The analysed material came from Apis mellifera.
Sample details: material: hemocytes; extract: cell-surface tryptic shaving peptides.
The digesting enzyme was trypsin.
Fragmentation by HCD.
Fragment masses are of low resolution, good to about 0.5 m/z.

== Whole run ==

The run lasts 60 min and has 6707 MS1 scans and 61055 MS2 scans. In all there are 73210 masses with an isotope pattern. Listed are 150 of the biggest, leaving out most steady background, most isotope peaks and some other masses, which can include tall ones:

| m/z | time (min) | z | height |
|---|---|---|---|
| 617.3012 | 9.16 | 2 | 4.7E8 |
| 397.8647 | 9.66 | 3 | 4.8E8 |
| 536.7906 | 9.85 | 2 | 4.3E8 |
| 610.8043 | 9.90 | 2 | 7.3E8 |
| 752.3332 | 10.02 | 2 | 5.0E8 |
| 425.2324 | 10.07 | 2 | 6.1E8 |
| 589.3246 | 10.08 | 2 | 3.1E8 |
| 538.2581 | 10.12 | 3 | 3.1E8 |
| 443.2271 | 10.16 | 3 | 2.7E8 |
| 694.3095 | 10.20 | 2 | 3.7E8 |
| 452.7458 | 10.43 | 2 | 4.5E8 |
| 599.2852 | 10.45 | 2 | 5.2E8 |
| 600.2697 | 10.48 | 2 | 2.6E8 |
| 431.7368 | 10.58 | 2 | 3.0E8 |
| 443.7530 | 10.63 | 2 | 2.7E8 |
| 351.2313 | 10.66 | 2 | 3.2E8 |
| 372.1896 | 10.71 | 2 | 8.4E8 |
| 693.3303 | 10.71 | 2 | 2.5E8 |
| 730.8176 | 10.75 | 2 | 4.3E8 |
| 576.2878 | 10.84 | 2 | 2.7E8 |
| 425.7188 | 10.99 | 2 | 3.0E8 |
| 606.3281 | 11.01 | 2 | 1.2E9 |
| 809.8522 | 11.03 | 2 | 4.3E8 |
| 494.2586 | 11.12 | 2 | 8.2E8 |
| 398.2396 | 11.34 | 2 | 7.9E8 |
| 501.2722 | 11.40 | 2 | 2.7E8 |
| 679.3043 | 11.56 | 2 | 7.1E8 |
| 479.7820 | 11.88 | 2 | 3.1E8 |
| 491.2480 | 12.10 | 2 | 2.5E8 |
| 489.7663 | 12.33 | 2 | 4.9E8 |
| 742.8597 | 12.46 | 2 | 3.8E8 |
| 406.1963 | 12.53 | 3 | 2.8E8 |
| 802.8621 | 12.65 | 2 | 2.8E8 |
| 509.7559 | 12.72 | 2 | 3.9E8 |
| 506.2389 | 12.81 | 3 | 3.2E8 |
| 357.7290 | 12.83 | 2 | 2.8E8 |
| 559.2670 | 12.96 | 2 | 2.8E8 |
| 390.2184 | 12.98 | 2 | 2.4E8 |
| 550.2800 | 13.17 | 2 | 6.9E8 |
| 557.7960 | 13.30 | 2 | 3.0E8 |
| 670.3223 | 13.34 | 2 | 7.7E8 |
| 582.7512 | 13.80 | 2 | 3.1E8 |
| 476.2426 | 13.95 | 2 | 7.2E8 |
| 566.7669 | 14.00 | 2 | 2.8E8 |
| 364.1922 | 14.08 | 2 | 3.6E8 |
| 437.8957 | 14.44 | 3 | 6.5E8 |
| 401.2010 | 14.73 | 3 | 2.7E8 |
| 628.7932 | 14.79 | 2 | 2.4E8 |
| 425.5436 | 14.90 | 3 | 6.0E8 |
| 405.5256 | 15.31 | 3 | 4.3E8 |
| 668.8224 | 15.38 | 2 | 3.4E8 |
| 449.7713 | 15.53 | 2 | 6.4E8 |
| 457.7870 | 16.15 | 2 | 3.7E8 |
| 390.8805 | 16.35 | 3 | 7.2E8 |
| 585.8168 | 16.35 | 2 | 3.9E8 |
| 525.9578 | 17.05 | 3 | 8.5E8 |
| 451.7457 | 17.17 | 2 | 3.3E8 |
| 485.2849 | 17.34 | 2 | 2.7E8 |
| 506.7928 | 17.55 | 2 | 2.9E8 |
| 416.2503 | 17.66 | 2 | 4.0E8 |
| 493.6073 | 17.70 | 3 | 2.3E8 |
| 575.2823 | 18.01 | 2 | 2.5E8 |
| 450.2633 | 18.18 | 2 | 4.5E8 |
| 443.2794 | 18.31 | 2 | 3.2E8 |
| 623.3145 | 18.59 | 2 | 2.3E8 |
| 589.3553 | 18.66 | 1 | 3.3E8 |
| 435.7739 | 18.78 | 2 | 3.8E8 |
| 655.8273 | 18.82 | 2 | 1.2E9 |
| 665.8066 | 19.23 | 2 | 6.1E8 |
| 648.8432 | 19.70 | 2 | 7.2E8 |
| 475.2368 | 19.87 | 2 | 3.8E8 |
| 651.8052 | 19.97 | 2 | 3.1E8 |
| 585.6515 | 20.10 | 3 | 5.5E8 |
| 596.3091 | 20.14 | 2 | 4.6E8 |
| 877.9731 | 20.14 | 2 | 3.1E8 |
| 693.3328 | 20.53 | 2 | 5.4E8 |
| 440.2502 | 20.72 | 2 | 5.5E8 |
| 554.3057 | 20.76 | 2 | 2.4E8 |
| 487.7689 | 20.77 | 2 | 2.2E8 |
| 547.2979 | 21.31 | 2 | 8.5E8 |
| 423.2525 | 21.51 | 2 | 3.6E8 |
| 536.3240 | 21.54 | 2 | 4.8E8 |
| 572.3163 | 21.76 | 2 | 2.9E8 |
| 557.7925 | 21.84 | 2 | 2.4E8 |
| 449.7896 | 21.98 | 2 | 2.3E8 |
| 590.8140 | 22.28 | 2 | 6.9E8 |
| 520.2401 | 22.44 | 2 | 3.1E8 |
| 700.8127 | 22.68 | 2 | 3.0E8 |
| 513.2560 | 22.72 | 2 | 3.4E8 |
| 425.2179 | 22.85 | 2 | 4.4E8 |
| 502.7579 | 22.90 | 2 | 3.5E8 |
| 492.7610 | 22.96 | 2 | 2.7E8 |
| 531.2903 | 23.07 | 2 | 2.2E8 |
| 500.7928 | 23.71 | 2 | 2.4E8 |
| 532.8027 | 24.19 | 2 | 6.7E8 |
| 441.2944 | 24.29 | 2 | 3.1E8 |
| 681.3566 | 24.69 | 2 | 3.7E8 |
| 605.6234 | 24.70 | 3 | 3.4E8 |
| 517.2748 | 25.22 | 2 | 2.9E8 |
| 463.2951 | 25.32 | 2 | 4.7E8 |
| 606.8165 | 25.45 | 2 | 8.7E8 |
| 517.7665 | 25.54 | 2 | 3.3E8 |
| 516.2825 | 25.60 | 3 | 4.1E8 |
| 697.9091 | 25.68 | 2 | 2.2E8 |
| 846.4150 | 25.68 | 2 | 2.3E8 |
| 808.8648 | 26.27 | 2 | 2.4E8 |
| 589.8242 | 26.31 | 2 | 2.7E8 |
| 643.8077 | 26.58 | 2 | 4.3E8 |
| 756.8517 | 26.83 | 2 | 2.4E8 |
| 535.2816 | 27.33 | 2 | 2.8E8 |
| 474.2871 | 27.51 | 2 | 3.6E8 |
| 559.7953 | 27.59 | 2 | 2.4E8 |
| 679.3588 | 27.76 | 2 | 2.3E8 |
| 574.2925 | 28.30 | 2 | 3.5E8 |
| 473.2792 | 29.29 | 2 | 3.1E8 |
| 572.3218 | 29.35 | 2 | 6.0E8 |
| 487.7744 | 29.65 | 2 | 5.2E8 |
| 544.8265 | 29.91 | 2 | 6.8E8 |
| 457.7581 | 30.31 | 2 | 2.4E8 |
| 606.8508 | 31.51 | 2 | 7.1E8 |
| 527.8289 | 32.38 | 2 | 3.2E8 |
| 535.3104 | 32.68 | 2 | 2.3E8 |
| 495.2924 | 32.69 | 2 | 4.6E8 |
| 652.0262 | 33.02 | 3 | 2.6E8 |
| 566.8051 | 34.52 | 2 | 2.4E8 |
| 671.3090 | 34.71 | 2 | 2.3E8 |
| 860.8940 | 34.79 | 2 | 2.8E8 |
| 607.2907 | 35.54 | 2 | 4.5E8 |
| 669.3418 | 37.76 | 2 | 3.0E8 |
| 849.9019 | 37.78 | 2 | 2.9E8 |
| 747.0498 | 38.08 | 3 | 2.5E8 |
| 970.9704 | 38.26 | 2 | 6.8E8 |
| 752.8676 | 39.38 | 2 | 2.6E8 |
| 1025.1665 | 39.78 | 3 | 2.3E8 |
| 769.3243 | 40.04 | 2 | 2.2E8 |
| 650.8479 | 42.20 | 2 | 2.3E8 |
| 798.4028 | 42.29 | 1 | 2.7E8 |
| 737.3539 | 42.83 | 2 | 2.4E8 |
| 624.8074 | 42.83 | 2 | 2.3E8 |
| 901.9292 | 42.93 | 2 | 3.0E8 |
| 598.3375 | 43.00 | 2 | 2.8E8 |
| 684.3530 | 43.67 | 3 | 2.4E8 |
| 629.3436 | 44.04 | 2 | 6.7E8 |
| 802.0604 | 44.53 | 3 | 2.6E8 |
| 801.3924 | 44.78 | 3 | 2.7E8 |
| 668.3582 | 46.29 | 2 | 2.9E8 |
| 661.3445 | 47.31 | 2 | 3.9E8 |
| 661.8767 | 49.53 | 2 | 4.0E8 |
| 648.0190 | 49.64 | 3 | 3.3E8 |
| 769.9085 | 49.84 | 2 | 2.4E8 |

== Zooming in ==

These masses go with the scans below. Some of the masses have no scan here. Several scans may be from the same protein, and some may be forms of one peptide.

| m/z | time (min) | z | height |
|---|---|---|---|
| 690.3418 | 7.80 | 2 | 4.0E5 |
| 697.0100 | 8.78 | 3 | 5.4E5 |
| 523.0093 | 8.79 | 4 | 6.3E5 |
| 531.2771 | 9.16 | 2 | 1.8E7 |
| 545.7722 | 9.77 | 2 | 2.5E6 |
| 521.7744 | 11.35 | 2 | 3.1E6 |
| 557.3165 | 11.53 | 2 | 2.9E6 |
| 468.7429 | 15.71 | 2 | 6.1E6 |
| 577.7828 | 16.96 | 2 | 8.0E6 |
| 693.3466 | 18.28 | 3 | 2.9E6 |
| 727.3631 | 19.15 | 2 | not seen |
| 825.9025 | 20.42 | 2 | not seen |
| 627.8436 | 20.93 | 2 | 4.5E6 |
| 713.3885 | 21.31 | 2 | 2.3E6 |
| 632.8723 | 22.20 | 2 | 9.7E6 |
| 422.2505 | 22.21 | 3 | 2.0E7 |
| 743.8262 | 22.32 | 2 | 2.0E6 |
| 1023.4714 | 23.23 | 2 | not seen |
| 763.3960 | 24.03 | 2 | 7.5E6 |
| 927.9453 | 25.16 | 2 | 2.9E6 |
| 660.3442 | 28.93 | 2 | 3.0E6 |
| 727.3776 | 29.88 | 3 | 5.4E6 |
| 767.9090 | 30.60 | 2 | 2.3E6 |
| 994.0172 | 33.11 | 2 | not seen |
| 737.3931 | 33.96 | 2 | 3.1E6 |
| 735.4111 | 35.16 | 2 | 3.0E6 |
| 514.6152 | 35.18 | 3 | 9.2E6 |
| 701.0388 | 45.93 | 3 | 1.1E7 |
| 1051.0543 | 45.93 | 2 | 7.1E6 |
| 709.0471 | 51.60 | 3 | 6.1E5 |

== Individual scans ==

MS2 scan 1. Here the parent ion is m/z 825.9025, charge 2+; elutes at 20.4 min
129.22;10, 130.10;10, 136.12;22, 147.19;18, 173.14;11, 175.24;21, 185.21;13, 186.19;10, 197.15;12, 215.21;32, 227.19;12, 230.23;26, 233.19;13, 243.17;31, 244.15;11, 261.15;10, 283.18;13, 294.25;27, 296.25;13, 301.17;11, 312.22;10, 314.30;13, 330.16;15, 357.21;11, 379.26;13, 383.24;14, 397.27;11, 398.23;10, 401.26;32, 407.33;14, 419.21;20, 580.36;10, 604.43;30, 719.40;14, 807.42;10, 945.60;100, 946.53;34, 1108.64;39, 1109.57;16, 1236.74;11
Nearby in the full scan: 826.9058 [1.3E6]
Assignment: ELATQYPEDTSLQR
Assignment confidence: very strong
Assignments: imm. Y (136.12), y1 (175.24), a2 (215.21), b2 (243.17), b3-H2O (296.25), b3 (314.30), b4-H2O (397.27), y5 (604.43), y6 (719.40), y8 (945.60), y8 13C (946.53), y9 (1108.64), y9 13C (1109.57), y10 (1236.74)

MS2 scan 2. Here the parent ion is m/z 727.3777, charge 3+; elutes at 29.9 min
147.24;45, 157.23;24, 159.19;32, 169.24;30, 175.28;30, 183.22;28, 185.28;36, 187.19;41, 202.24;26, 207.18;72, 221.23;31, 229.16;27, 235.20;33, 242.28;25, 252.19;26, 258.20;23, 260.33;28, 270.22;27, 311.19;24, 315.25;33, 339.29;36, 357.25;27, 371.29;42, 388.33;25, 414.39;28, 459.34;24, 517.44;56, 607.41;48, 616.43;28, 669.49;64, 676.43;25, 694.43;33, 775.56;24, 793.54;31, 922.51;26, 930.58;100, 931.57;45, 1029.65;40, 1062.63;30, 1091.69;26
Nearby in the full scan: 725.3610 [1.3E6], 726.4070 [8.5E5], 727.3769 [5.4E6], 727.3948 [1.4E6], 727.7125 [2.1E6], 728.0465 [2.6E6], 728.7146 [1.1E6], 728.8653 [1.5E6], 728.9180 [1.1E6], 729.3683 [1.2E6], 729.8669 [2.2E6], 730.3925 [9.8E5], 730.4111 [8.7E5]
Assignment: LAEHGVSVEGTAVGEQVEQLK
Assignment confidence: very strong
Assignments: y1 (147.24), a2 (157.23), b2 (185.28), y2-H2O (242.28), y2 (260.33), y3-NH3 (371.29), y3 (388.33), y4 (517.44), b6 (607.41), y5 (616.43), b7-H2O (676.43), b7 or y13^2+ (694.43), b8-H2O (775.56), b8 (793.54), b9 (922.51), y8 (930.58), y8 13C (931.57), y9 (1029.65), b11-H2O (1062.63)

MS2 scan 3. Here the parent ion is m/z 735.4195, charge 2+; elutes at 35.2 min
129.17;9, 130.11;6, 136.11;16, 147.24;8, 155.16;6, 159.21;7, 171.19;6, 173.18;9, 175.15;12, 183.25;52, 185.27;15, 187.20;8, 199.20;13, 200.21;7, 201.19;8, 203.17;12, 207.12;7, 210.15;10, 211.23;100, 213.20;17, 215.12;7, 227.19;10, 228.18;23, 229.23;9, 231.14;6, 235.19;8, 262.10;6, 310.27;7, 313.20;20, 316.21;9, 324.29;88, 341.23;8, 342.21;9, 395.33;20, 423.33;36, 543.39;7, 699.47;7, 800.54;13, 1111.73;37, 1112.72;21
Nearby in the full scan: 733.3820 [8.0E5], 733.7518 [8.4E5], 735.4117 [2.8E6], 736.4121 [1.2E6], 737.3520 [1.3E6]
Assignment: ASSIPTLTGVGTPIR
Assignment confidence: strong
Assignments: b2 (159.21), y1 (175.15), b3-H2O (228.18), b4-H2O (341.23), y5 (543.39), y7 (699.47), y8 (800.54), y11 (1111.73), y11 13C (1112.72)

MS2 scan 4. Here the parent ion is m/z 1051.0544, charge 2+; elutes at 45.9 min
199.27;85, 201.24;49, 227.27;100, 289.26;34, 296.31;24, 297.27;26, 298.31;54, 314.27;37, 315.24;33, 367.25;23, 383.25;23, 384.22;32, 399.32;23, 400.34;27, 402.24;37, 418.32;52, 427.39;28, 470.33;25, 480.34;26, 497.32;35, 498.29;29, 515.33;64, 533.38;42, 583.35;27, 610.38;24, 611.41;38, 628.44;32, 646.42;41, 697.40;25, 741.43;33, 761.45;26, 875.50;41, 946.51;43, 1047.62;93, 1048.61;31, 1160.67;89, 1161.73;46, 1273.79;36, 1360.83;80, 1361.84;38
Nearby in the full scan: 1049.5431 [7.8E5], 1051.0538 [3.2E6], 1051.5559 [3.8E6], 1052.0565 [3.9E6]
Assignment: LLAESNLSIITANDLDEAAK
Assignment confidence: very strong
Assignments: a2 (199.27), b2 (227.27), y3 (289.26), b3 (298.31), a4 (399.32), y4-H2O (400.34), y4 (418.32), b4 (427.39), y5 (533.38), b6-H2O (610.38), b6-NH3 (611.41), b6 (628.44), y6 (646.42), b7 (741.43), y7 (761.45), y8 (875.50), y9 (946.51), y10 (1047.62), y10 13C (1048.61), y11 (1160.67), y11 13C (1161.73), y12 (1273.79), y13 (1360.83), y13 13C (1361.84)

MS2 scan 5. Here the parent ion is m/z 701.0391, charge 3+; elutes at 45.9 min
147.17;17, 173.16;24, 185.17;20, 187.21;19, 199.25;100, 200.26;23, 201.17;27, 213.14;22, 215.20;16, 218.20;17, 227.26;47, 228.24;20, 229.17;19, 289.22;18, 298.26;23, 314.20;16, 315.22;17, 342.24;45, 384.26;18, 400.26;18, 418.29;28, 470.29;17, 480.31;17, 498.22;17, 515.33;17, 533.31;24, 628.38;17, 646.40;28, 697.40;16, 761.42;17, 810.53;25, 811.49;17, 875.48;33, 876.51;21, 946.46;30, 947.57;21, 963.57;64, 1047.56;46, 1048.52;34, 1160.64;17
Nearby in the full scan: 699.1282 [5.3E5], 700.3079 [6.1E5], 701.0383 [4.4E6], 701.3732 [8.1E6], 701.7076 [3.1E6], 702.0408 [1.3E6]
The same neutral mass as scan 4, in a different charge state and at about the same time. Shared peaks include scan 4's y4, y5, y6, y7, y8, y9, y10 and y11.
Assignment: LLAESNLSIITANDLDEAAK
Assignment confidence: very strong
Assignments: y1 (147.17), a2 (199.25), y2-NH3 (201.17), y2 (218.20), b2 (227.26), y3 (289.22), b3 (298.26), y4-H2O (400.26), y4 (418.29), y5-H2O or y10-H2O^2+ (515.33), y5 (533.31), b6 or y6-H2O (628.38), y6 (646.40), y7 (761.42), b8-H2O (810.53), y8 (875.48), y8 13C (876.51), y9 (946.46), y9 13C (947.57), y10 (1047.56), y10 13C (1048.52), y11 (1160.64)

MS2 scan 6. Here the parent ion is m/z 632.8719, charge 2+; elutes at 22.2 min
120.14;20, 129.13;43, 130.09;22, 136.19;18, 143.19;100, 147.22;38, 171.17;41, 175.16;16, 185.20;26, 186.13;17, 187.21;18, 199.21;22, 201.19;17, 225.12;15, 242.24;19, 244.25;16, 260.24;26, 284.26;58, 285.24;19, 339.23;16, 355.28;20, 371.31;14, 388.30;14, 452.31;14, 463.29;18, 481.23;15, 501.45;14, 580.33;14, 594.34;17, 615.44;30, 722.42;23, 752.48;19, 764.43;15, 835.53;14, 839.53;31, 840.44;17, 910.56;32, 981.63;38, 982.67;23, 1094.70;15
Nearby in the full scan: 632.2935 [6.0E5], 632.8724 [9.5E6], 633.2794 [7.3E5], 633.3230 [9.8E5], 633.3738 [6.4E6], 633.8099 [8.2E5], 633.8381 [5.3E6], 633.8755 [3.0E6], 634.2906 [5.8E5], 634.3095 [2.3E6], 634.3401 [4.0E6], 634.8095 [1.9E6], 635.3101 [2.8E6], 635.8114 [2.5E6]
Assignment: GIIAASHNLQLK
Assignment confidence: very strong
Assignments: y1-H2O (129.13), a2 (143.19), y1 (147.22), b2 (171.17), y2-H2O (242.24), y2 (260.24), b3 (284.26), b4 (355.28), y3-NH3 (371.31), y3 (388.30), y4 (501.45), y5 (615.44), y6 (752.48), b8 (764.43), y7 (839.53), y7 13C (840.44), y8 (910.56), y9 (981.63), y9 13C (982.67), y10 (1094.70)

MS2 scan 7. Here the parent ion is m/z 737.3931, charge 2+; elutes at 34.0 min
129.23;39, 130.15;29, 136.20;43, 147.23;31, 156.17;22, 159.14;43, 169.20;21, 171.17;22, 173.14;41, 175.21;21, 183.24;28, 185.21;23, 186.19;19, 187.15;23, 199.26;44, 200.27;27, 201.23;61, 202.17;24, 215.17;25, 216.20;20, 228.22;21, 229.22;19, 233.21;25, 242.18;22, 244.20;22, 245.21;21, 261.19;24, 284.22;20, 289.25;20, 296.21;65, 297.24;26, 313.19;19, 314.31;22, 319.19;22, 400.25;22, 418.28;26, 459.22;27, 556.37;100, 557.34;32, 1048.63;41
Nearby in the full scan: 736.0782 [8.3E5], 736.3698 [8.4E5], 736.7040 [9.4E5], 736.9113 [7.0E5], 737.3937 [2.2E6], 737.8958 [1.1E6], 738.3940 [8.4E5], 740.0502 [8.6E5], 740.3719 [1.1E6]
Compared with scan 5, the neutral mass is about 627.32 Da lighter. Recurring here: scan 5's y1, y3 and y4.
Assignment: LSIITANDLDEAAK
Assignment confidence: strong
Assignments: y1-H2O (129.23), y1 (147.23), a2 (173.14), b2-H2O (183.24), b2 (201.23), y3 (289.25), b3-H2O (296.21), b3 (314.31), y4-H2O (400.25), y4 (418.28)

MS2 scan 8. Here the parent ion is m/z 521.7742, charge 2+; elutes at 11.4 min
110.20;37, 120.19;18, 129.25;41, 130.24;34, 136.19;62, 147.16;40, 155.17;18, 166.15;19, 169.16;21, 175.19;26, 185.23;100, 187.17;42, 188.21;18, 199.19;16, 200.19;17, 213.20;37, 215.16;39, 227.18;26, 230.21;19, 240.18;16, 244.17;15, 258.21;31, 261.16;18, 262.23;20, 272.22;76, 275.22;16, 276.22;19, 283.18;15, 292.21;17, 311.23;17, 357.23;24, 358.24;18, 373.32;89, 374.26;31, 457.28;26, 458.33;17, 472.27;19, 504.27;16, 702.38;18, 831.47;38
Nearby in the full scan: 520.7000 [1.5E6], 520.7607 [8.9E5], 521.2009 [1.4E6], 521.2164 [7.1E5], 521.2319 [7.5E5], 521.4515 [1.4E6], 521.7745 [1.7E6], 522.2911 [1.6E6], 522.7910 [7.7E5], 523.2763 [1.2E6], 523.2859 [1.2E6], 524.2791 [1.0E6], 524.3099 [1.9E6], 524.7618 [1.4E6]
Assignment: VDVEQVPEK
Assignment confidence: very strong
Assignments: y1 (147.16), a2 (187.17), b2 (215.16), y2-H2O (258.21), y2 (276.22), y3 (373.32), y3 13C (374.26), y4 or y8^2+ (472.27)

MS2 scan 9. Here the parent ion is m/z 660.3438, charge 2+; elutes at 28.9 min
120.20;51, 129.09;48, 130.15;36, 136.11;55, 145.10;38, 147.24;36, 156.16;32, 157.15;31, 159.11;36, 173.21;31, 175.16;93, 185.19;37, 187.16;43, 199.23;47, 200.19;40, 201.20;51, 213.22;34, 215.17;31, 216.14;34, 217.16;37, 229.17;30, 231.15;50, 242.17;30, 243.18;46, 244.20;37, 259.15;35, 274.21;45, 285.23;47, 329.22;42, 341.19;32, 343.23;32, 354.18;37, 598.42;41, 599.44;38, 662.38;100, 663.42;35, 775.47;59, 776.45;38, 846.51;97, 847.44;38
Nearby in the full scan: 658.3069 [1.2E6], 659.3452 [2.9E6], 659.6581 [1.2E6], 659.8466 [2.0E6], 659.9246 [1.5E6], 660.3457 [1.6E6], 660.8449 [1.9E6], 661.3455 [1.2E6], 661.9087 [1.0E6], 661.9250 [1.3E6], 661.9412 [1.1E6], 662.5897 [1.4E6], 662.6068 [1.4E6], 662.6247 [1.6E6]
Assignment: SGESLALSTALDR
Assignment confidence: very strong
Assignments: b2 (145.10), y1 (175.16), b3 (274.21), y6 (662.38), y6 13C (663.42), y7 (775.47), y7 13C (776.45), y8 (846.51), y8 13C (847.44)

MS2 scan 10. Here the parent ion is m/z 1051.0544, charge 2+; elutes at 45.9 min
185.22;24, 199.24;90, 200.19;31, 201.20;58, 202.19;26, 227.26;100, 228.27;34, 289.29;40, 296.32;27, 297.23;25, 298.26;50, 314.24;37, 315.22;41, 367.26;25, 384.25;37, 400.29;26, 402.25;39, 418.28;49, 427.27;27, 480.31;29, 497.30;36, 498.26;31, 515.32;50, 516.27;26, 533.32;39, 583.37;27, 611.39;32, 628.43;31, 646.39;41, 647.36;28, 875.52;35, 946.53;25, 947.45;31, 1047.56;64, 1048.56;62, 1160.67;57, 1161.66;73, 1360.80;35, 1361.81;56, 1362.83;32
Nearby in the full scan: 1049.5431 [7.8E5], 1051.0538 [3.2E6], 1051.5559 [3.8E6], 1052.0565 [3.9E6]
Same precursor as scan 4 and at about the same time. Shared peaks include that scan's y4, y5, y6, y8, y9, y10, y11 and y13.
Assignment: LLAESNLSIITANDLDEAAK
Assignment confidence: very strong
Assignments: a2 (199.24), b2 (227.26), y3 (289.29), b3 (298.26), y4-H2O (400.29), y4 (418.28), b4 (427.27), y5 (533.32), b6-NH3 (611.39), b6 (628.43), y6 (646.39), y8 (875.52), y9 (946.53), y10 (1047.56), y11 (1160.67), y13 (1360.80)

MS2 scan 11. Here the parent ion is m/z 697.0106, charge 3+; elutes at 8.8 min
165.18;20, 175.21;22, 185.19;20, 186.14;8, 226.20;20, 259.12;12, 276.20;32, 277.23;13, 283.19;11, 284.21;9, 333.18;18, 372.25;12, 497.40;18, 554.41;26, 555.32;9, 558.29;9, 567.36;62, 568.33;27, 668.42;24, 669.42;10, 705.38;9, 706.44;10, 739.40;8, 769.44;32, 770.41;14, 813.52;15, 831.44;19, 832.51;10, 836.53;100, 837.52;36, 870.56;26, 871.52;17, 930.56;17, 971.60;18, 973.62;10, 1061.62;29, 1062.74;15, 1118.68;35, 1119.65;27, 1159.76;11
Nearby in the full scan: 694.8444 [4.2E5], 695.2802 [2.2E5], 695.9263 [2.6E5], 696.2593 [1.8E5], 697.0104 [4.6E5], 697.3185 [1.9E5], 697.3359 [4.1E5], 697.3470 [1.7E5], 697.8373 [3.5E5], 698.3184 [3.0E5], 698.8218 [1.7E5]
Assignment: KPSGASDTSVSTTTTTPASHR
Assignment confidence: very strong
Assignments: y1 (175.21), b2 (226.20), y5 (567.36), y5 13C (568.33), y6 (668.42), y6 13C (669.42), y7 (769.44), y7 13C (770.41), b9-H2O (813.52), b9 (831.44), b9 13C (832.51), y8 (870.56), y8 13C (871.52), b10 (930.56), y9 (971.60), b12 (1118.68), b12 13C (1119.65), y11 (1159.76)

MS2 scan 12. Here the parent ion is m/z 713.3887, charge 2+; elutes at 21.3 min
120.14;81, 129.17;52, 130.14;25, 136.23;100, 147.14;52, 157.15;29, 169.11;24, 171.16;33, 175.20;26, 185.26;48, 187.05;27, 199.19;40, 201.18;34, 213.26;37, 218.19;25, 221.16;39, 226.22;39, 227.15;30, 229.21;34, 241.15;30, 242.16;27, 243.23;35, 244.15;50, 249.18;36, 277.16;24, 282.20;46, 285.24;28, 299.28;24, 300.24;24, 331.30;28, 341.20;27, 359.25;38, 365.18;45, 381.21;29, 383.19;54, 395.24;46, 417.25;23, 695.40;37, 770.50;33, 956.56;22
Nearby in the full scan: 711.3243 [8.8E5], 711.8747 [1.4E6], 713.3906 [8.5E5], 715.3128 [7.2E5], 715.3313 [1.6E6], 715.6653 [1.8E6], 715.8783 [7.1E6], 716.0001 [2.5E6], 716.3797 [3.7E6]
Assignment: TPTGLVSPASGVPSR
Assignment confidence: strong
Assignments: y1-H2O (157.15), a2 (171.16), y1 (175.20), b2 (199.19), b3-H2O (282.20), b3 (300.24), y3-H2O (341.20), y3 (359.25), y8 (770.50), y10 (956.56)

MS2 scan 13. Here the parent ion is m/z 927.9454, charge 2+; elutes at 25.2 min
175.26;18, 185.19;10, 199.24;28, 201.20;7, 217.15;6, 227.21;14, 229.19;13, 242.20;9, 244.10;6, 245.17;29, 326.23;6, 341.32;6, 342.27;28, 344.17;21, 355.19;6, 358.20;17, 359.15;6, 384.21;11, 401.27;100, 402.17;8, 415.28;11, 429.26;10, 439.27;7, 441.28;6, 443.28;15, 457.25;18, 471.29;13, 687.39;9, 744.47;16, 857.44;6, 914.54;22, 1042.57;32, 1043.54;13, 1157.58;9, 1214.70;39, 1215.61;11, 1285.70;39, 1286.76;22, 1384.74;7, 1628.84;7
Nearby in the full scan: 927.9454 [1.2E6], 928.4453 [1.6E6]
Assignment: ILDEVAGDGAGLGGNDPER
Assignment confidence: very strong
Assignments: y1 (175.26), a2 (199.24), b2 (227.21), b3 (342.27), y3-NH3 (384.21), y3 (401.27), y3 13C (402.17), a4 (443.28), b4 (471.29), y6 (687.39), y7 (744.47), y8 (857.44), y9 (914.54), y11 (1042.57), y11 13C (1043.54), y12 (1157.58), y13 (1214.70), y13 13C (1215.61), y14 (1285.70), y14 13C (1286.76), y15 (1384.74), y17 (1628.84)

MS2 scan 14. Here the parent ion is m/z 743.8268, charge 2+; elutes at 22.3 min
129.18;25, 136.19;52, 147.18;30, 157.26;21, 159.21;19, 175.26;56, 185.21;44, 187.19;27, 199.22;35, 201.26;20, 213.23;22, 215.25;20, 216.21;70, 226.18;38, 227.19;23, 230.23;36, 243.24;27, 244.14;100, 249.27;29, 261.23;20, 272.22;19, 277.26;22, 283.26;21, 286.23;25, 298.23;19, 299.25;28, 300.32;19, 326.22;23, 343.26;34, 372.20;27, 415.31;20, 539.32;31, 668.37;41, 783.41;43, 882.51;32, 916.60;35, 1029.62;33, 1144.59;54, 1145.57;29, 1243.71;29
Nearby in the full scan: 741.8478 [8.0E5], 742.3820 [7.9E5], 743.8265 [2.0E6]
Assignment: NEVDFVDESYNR
Assignment confidence: very strong
Assignments: imm. Y (136.19), y1-H2O (157.26), y1 (175.26), a2 (216.21), b2-H2O (226.18), b2 (244.14), y2-NH3 (272.22), b3-NH3 (326.22), b3 (343.26), y4 (539.32), y5 (668.37), y6 (783.41), y7 (882.51), y8 (1029.62), y9 (1144.59), y9 13C (1145.57), y10 (1243.71)

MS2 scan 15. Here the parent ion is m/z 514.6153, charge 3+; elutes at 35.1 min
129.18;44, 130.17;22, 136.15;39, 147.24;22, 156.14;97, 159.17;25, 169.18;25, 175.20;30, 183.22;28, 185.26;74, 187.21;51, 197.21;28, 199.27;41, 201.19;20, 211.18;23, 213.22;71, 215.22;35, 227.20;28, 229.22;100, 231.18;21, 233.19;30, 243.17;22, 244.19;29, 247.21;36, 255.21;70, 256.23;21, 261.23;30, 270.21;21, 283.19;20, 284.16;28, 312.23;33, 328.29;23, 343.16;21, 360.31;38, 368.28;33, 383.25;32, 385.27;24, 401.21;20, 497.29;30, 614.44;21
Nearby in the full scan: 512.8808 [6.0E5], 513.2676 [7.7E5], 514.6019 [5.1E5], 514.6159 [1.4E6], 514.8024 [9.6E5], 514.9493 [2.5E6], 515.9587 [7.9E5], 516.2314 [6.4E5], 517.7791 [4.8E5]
Assignment: unassigned

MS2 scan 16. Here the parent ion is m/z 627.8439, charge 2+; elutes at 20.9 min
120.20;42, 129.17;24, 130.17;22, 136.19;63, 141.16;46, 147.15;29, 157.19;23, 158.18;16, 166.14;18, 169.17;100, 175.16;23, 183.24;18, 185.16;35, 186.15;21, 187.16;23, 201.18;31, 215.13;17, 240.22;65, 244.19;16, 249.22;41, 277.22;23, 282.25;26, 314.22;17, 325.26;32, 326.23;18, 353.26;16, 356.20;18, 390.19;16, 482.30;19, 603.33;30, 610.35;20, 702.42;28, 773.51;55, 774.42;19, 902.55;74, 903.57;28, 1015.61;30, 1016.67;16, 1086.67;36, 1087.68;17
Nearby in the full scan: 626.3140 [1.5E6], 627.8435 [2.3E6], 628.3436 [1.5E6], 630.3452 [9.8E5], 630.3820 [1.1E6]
Assignment: APAIEAVNVTGGR
Assignment confidence: very strong
Assignments: a2 (141.16), y1-H2O (157.19), b2 (169.17), y1 (175.16), y2-NH3 (215.13), b3 (240.22), a4 (325.26), b4 (353.26), y4 (390.19), b5 (482.30), y6 (603.33), y7 (702.42), y8 (773.51), y8 13C (774.42), y9 (902.55), y9 13C (903.57), y10 (1015.61), y10 13C (1016.67), y11 (1086.67), y11 13C (1087.68)

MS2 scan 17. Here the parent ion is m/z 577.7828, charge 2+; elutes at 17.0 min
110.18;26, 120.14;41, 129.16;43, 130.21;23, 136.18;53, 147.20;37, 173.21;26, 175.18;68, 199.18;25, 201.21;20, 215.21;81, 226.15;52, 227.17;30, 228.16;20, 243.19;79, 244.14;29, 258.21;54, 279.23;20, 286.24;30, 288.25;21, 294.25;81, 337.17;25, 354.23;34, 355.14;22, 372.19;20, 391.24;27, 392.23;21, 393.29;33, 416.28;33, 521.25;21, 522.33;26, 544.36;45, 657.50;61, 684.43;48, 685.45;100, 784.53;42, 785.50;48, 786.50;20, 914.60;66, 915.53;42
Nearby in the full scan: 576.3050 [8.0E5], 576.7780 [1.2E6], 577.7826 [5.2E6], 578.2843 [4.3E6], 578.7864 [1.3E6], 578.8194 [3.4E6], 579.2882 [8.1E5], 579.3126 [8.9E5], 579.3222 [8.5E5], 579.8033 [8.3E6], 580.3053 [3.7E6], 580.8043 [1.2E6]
Assignment: ENQVYQAFR
Assignment confidence: very strong
Assignments: imm. F (120.14), imm. Y (136.18), y1 (175.18), b2-H2O (226.15), b3-H2O (354.23), b3 (372.19), y3 (393.29), y4 (521.25), y5 (684.43)

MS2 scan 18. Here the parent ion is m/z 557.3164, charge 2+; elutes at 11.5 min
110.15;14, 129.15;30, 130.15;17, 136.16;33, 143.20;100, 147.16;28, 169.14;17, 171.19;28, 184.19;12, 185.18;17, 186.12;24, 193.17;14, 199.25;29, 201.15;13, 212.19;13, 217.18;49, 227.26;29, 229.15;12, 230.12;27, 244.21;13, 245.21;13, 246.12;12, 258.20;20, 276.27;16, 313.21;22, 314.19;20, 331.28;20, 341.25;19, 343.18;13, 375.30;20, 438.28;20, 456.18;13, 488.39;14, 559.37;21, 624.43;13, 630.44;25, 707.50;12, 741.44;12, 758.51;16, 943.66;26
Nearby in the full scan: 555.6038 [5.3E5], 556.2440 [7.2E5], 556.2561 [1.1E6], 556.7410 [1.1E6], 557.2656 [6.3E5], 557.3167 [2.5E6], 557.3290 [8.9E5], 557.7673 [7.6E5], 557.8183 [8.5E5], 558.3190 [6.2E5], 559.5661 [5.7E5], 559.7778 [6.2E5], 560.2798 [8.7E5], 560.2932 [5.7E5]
Assignment: AVGQQAALVEK
Assignment confidence: very strong
Assignments: y1-H2O (129.15), a2 (143.20), y1 (147.16), b2 (171.19), y2-H2O (258.20), y2 (276.27), y3 (375.30), y4 (488.39), y5 (559.37), y6 (630.44), y7-NH3 (741.44), y7 (758.51), y9 (943.66)

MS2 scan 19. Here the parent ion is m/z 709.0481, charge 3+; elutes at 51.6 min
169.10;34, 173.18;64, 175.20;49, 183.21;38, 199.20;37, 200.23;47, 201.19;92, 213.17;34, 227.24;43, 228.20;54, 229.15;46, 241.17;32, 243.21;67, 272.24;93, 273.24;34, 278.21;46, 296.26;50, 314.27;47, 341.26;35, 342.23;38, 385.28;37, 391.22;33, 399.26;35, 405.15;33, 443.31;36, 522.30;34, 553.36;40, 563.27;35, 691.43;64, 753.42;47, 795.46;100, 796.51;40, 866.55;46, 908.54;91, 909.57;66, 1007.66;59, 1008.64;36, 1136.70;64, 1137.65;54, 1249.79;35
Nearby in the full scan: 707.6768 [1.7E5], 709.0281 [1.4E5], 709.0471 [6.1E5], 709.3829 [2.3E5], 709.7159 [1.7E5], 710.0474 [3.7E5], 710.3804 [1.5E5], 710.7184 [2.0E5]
Assignment: DGYNLISLLEVLSGEHLPR
Assignment confidence: very strong
Assignments: b2 (173.18), y1 (175.20), y2 (272.24), y3 (385.28), y4 (522.30), b5 (563.27), y7 (795.46), y7 13C (796.51), y8 (908.54), y8 13C (909.57), y9 (1007.66), y9 13C (1008.64), y10 (1136.70), y10 13C (1137.65), y11 (1249.79)

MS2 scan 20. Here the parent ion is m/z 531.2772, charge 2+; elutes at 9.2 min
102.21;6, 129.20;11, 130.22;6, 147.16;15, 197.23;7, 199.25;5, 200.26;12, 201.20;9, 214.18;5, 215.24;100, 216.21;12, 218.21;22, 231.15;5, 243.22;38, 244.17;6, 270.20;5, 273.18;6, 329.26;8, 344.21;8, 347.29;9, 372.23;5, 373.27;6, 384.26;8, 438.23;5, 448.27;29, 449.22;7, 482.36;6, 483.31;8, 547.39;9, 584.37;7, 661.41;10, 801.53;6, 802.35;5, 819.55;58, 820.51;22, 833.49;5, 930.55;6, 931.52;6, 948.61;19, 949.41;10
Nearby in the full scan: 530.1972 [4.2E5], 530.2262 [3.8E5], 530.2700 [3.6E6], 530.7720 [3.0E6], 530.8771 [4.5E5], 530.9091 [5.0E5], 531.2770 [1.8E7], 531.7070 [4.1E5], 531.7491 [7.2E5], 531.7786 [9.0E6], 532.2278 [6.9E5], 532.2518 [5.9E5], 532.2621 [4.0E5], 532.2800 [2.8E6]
Assignment: LEGTNVTEAK
Assignment confidence: very strong
Assignments: y1-H2O (129.20), y1 (147.16), y2-H2O (200.26), a2 (215.24), y2 (218.21), b2 (243.22), y3-H2O (329.26), y3 (347.29), a4 (373.27), b4-NH3 (384.26), y4 (448.27), y4 13C (449.22), y5 (547.39), y6 (661.41), y8-H2O (801.53), y8 (819.55), y8 13C (820.51), y9-H2O (930.55), y9-NH3 (931.52), y9 (948.61), y9 13C (949.41)

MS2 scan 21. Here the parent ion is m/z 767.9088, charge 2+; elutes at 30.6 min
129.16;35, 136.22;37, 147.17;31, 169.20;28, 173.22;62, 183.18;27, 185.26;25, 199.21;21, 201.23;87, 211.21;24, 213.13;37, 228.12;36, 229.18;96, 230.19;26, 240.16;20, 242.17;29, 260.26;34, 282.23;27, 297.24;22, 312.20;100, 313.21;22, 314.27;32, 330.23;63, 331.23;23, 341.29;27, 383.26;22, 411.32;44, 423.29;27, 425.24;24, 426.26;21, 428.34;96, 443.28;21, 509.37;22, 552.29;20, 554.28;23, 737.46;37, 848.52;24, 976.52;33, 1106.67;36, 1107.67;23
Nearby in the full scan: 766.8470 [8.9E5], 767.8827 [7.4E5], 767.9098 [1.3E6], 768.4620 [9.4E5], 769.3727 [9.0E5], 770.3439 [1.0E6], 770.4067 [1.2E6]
Assignment: VETVLQQGQEYLK
Assignment confidence: very strong
Assignments: y1-H2O (129.16), imm. Y (136.22), y1 (147.17), a2 (201.23), b2-H2O (211.21), b2 (229.18), y2-H2O (242.17), y2 (260.26), b3-H2O (312.20), b3 (330.23), b4-H2O (411.32), y3 (423.29), y4 (552.29), y6 (737.46), y7-NH3 (848.52), y9 (1106.67), y9 13C (1107.67)

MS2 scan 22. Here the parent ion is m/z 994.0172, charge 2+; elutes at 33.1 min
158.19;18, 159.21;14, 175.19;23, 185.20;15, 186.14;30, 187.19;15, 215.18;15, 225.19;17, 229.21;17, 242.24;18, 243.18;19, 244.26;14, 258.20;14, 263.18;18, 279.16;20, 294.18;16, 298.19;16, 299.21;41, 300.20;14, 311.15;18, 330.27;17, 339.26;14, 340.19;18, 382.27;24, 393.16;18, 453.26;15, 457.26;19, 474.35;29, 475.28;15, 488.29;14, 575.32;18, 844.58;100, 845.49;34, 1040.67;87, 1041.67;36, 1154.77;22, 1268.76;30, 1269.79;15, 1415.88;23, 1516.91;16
Assignment: NALTATFNNPVPATTPTTR
Assignment confidence: very strong
Assignments: a2 or y1-NH3 (158.19), y1 (175.19), b2 (186.14), y2-H2O (258.20), b3 (299.21), b4-H2O (382.27), b5-H2O (453.26), y4-NH3 (457.26), y4 (474.35), y5 (575.32), y8 (844.58), y8 13C (845.49), y10 (1040.67), y10 13C (1041.67), y11 (1154.77), y12 (1268.76), y12 13C (1269.79), y13 (1415.88), y14 (1516.91)

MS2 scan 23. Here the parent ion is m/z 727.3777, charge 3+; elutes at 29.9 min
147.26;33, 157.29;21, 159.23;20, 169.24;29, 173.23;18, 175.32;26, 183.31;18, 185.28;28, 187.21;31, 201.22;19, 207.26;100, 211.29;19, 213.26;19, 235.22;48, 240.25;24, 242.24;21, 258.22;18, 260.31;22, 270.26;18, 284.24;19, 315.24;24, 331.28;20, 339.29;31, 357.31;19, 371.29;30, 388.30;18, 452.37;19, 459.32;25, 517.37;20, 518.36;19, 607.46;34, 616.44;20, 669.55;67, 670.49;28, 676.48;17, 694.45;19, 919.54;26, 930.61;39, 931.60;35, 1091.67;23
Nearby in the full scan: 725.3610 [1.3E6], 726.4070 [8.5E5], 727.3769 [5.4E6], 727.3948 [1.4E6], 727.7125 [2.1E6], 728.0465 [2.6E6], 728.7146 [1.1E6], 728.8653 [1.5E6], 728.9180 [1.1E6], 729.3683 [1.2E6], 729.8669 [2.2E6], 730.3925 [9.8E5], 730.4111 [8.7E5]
The same precursor as scan 2 and at about the same time. Recurring here: that scan's b2, b6, y1, y2, y3, y4, y5 and y8.
Assignment: LAEHGVSVEGTAVGEQVEQLK
Assignment confidence: strong
Assignments: y1 (147.26), a2 (157.29), b2 (185.28), y2-H2O (242.24), y2 (260.31), y3 (388.30), y4 (517.37), b6 (607.46), y5 (616.44), b7-H2O (676.48), b7 or y13^2+ (694.45), y8 (930.61)

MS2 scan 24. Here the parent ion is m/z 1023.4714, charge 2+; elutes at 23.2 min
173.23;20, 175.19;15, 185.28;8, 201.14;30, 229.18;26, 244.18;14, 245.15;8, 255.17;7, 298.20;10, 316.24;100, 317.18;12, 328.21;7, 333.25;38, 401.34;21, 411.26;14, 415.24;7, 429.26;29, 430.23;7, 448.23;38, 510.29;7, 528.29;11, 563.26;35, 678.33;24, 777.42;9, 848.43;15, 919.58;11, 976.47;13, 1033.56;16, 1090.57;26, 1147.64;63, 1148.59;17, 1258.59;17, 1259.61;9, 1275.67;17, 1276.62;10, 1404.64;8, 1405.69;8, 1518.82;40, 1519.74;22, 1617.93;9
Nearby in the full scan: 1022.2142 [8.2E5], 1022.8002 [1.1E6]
Assignment: SLDLVNEQGGGGAAVDDDASR
Assignment confidence: very strong
Assignments: a2 (173.23), y1 (175.19), b2 (201.14), y2-H2O (244.18), b3-H2O (298.20), b3 (316.24), y3 (333.25), a4 (401.34), b4-H2O (411.26), b4 (429.26), y4 (448.23), b5-H2O (510.29), b5 (528.29), y5 (563.26), y6 (678.33), y7 (777.42), y8 (848.43), y9 (919.58), y10 (976.47), y11 (1033.56), y12 (1090.57), y13 (1147.64), y13 13C (1148.59), y14-NH3 (1258.59), y14-NH3 13C (1259.61), y14 (1275.67), y14 13C (1276.62), y15 (1404.64), y15 13C (1405.69), y16 (1518.82), y16 13C (1519.74), y17 (1617.93)

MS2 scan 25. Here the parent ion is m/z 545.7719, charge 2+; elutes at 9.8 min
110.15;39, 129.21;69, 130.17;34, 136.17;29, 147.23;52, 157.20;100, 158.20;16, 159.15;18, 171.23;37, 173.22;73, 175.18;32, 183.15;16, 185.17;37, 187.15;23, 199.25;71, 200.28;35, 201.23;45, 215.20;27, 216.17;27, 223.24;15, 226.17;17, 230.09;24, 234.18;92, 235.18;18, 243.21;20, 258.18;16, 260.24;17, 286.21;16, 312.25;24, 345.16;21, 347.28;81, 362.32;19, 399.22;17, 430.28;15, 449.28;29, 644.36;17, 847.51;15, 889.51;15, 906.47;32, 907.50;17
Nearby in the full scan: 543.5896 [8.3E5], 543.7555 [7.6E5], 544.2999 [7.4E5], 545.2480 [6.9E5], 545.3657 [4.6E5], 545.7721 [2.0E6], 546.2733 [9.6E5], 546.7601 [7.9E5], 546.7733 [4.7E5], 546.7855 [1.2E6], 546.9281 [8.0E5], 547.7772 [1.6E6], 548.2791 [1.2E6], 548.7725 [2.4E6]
Assignment: ALNDDISSQK
Assignment confidence: strong
Assignments: y1-H2O (129.21), y1 (147.23), a2 (157.20), b2 (185.17), y2-NH3 (258.18), y3-NH3 (345.16), y3 (362.32), y4 (449.28), y8-NH3 (889.51), y8 (906.47), y8 13C (907.50)

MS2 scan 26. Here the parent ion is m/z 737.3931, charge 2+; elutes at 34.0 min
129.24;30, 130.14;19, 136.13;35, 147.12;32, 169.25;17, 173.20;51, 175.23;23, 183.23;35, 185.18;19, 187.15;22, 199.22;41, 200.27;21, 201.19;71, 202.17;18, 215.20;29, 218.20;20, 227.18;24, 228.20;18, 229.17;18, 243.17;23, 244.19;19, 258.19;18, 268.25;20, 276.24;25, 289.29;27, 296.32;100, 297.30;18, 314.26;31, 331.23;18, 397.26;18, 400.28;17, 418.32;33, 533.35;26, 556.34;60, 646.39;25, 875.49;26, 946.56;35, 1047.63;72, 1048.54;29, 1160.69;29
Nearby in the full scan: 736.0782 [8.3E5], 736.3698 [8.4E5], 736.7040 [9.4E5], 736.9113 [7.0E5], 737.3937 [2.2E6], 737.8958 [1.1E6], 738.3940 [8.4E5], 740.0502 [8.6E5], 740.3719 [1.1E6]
Same precursor as scan 7 and at about the same time. The peaks in common include scan 7's b2, b3, y1, y3 and y4.
Assignment: LSIITANDLDEAAK
Assignment confidence: very strong
Assignments: y1-H2O (129.24), y1 (147.12), a2 (173.20), b2-H2O (183.23), b2 (201.19), y2 (218.20), y3 (289.29), b3-H2O (296.32), b3 (314.26), y4-H2O (400.28), y4 (418.32), y5 (533.35), y6 (646.39), y8 (875.49), y9 (946.56), y10 (1047.63), y10 13C (1048.54), y11 (1160.69)

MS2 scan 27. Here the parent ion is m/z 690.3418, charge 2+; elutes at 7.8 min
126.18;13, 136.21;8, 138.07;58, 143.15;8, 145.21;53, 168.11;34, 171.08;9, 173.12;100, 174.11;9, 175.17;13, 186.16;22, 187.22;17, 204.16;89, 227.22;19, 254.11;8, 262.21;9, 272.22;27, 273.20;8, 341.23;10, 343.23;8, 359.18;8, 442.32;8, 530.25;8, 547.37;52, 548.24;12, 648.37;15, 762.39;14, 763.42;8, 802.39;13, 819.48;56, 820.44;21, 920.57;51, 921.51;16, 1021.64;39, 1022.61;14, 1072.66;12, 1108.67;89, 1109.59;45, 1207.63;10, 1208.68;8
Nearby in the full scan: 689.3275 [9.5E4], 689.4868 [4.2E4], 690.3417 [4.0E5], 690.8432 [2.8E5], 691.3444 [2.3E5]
Assignment: TAVSTTGNTPTSSR
Assignment confidence: very strong
Assignments: a2 (145.21), b2 (173.12), y1 (175.17), b3-H2O (254.11), y2 (262.21), b3 (272.22), b4-H2O (341.23), b4 (359.18), b5-H2O (442.32), y5-NH3 (530.25), y5 (547.37), y5 13C (548.24), y6 (648.37), y7 (762.39), y7 13C (763.42), y8-NH3 (802.39), y8 (819.48), y8 13C (820.44), y9 (920.57), y9 13C (921.51), y10 (1021.64), y10 13C (1022.61), y11 (1108.67), y11 13C (1109.59), y12 (1207.63), y12 13C (1208.68)

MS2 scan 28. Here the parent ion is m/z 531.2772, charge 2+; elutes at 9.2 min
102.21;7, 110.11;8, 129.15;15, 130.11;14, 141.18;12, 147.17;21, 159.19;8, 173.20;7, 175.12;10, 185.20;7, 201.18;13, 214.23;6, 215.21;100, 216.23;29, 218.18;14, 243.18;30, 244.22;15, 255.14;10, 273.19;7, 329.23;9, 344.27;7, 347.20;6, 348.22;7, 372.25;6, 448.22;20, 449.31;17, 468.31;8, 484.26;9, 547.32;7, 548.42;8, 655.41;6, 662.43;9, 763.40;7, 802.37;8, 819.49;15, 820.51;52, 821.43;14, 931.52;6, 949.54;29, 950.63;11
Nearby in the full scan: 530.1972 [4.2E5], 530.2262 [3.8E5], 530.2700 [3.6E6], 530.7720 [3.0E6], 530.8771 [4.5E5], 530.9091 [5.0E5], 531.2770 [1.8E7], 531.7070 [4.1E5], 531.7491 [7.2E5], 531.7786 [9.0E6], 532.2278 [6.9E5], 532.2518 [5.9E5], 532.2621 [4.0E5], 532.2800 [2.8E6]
The same precursor as scan 20 and at about the same time. Shared peaks include scan 20's b2, y1, y2, y3, y4, y5 and y8.
Assignment: LEGTNVTEAK
Assignment confidence: very strong
Assignments: y1-H2O (129.15), y1 (147.17), y2-NH3 (201.18), a2 (215.21), y2 (218.18), b2 (243.18), y3-H2O (329.23), y3 (347.20), y4 (448.22), y5 (547.32), y8-NH3 (802.37), y8 (819.49), y9-NH3 (931.52)

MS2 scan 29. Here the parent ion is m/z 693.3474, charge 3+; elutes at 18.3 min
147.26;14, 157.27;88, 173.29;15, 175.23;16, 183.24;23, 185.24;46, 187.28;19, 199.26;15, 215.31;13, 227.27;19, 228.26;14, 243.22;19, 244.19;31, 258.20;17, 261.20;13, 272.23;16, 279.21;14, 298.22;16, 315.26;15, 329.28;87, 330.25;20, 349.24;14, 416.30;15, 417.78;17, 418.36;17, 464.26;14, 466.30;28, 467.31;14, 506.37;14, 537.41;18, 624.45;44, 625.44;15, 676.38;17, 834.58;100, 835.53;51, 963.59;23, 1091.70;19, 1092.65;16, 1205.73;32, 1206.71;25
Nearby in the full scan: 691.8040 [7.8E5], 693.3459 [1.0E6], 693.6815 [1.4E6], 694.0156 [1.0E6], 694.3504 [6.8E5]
Assignment: ALSSTADQVNGAEPISAHPGR
Assignment confidence: very strong
Assignments: a2 (157.27), y1 (175.23), b2 (185.24), y2-NH3 (215.31), a3 (244.19), b3 (272.23), y3 (329.28), y8^2+ (417.78), y4 (466.30), y5 (537.41), y6 (624.45), y6 13C (625.44), y8 (834.58), y8 13C (835.53), y9 (963.59), y11 (1091.70), y11 13C (1092.65), y12 (1205.73), y12 13C (1206.71)

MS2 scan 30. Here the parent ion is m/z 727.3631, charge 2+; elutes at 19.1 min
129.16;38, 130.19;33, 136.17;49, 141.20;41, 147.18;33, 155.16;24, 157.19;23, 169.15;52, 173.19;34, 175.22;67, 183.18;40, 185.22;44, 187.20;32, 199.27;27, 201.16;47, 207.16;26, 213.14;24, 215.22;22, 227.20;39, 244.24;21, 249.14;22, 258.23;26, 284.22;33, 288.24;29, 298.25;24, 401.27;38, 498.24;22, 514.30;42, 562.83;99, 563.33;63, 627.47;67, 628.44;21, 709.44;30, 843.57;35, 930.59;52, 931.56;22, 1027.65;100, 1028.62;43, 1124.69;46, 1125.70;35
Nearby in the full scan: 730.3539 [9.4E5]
Assignment: EAEPPSSEPEIIR
Assignment confidence: very strong
Assignments: y1-H2O (157.19), a2 (173.19), y1 (175.22), b2-H2O (183.18), b2 (201.16), y2 (288.24), y3 (401.27), y9^2+ (514.30), y10^2+ (562.83), y5 (627.47), y5 13C (628.44), y7 (843.57), y8 (930.59), y8 13C (931.56), y9 (1027.65), y9 13C (1028.62), y10 (1124.69), y10 13C (1125.70)

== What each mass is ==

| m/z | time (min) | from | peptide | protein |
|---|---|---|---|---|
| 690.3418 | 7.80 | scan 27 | TAVSTTGNTPTSSR | Microtubule-actin cross-linking factor 1 isoform X21 (A0A7M7L2M1) |
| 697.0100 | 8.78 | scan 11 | KPSGASDTSVSTTTTTPASHR | Microtubule-actin cross-linking factor 1 isoform X21 (A0A7M7L2M1) |
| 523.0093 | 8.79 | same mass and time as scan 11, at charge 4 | KPSGASDTSVSTTTTTPASHR | Microtubule-actin cross-linking factor 1 isoform X21 (A0A7M7L2M1) |
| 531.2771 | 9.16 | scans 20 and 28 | LEGTNVTEAK | Succinate--CoA ligase [GDP-forming] subunit beta, mitochondrial (A0A7M7L8V2) |
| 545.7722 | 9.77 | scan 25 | ALNDDISSQK | Microtubule-actin cross-linking factor 1 isoform X21 (A0A7M7L2M1) |
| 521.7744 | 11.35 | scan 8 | VDVEQVPEK | Microtubule-actin cross-linking factor 1 isoform X21 (A0A7M7L2M1) |
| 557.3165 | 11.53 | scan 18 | AVGQQAALVEK | Microtubule-actin cross-linking factor 1 isoform X21 (A0A7M7L2M1) |
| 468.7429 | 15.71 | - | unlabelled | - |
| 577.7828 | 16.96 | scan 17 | ENQVYQAFR | Succinate--CoA ligase [GDP-forming] subunit beta, mitochondrial (A0A7M7L8V2) |
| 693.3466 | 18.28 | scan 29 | ALSSTADQVNGAEPISAHPGR | Microtubule-actin cross-linking factor 1 isoform X21 (A0A7M7L2M1) |
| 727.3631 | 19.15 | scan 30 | EAEPPSSEPEIIR | Microtubule-actin cross-linking factor 1 isoform X21 (A0A7M7L2M1) |
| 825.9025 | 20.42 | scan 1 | ELATQYPEDTSLQR | Microtubule-actin cross-linking factor 1 isoform X21 (A0A7M7L2M1) |
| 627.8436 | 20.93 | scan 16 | APAIEAVNVTGGR | Microtubule-actin cross-linking factor 1 isoform X21 (A0A7M7L2M1) |
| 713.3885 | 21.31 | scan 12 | TPTGLVSPASGVPSR | Microtubule-actin cross-linking factor 1 isoform X21 (A0A7M7L2M1) |
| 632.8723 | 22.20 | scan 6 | GIIAASHNLQLK | Succinate--CoA ligase [GDP-forming] subunit beta, mitochondrial (A0A7M7L8V2) |
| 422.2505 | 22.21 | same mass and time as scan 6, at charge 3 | GIIAASHNLQLK | Succinate--CoA ligase [GDP-forming] subunit beta, mitochondrial (A0A7M7L8V2) |
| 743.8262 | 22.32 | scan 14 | NEVDFVDESYNR | Microtubule-actin cross-linking factor 1 isoform X21 (A0A7M7L2M1) |
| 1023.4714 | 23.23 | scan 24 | SLDLVNEQGGGGAAVDDDASR | Microtubule-actin cross-linking factor 1 isoform X21 (A0A7M7L2M1) |
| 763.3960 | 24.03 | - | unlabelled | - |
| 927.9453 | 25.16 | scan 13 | ILDEVAGDGAGLGGNDPER | Microtubule-actin cross-linking factor 1 isoform X21 (A0A7M7L2M1) |
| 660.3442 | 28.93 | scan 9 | SGESLALSTALDR | Microtubule-actin cross-linking factor 1 isoform X21 (A0A7M7L2M1) |
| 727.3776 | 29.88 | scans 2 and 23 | LAEHGVSVEGTAVGEQVEQLK | Microtubule-actin cross-linking factor 1 isoform X21 (A0A7M7L2M1) |
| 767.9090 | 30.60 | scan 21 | VETVLQQGQEYLK | Microtubule-actin cross-linking factor 1 isoform X21 (A0A7M7L2M1) |
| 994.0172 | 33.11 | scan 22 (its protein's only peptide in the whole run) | NALTATFNNPVPATTPTTR | Serine/threonine protein phosphatase 2A regulatory subunit (A0A7M7RBS9) (rests on one peptide) |
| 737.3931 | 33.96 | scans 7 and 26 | LSIITANDLDEAAK | Succinate--CoA ligase [GDP-forming] subunit beta, mitochondrial (A0A7M7L8V2) |
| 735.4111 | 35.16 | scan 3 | ASSIPTLTGVGTPIR | Microtubule-actin cross-linking factor 1 isoform X21 (A0A7M7L2M1) |
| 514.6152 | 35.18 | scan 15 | unlabelled | - |
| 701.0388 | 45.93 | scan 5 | LLAESNLSIITANDLDEAAK | Succinate--CoA ligase [GDP-forming] subunit beta, mitochondrial (A0A7M7L8V2) |
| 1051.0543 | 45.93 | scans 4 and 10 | LLAESNLSIITANDLDEAAK | Succinate--CoA ligase [GDP-forming] subunit beta, mitochondrial (A0A7M7L8V2) |
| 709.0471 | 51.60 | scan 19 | DGYNLISLLEVLSGEHLPR | Microtubule-actin cross-linking factor 1 isoform X21 (A0A7M7L2M1) |

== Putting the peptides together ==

- Scans 1, 2, 3, 8, 9, 11, 12, 13, 14, 16, 18, 19, 21, 23, 24, 25, 27, 29 and 30: 18 peptides of Microtubule-actin cross-linking factor 1 isoform X21 (LOC408779, A0A7M7L2M1). These scans cover residues 101-119, 1249-1260, 1277-1289, 1357-1370, 3291-3299, 4311-4323, 5645-5665, 5707-5717, 5763-5783, 6367-6379, 6387-6396, 6576-6596, 7062-7074, 7245-7263, 8063-8076, 8098-8112, 8119-8133 and 8174-8194 of its 8209 residues.
- Scans 4, 5, 6, 7, 10, 17, 20, 26 and 28: 5 peptides of Succinate--CoA ligase [GDP-forming] subunit beta, mitochondrial (LOC725169, A0A7M7L8V2). These scans cover residues 1549-1557, 1585-1596, 1603-1612 and 1614-1633 of its 1641 residues.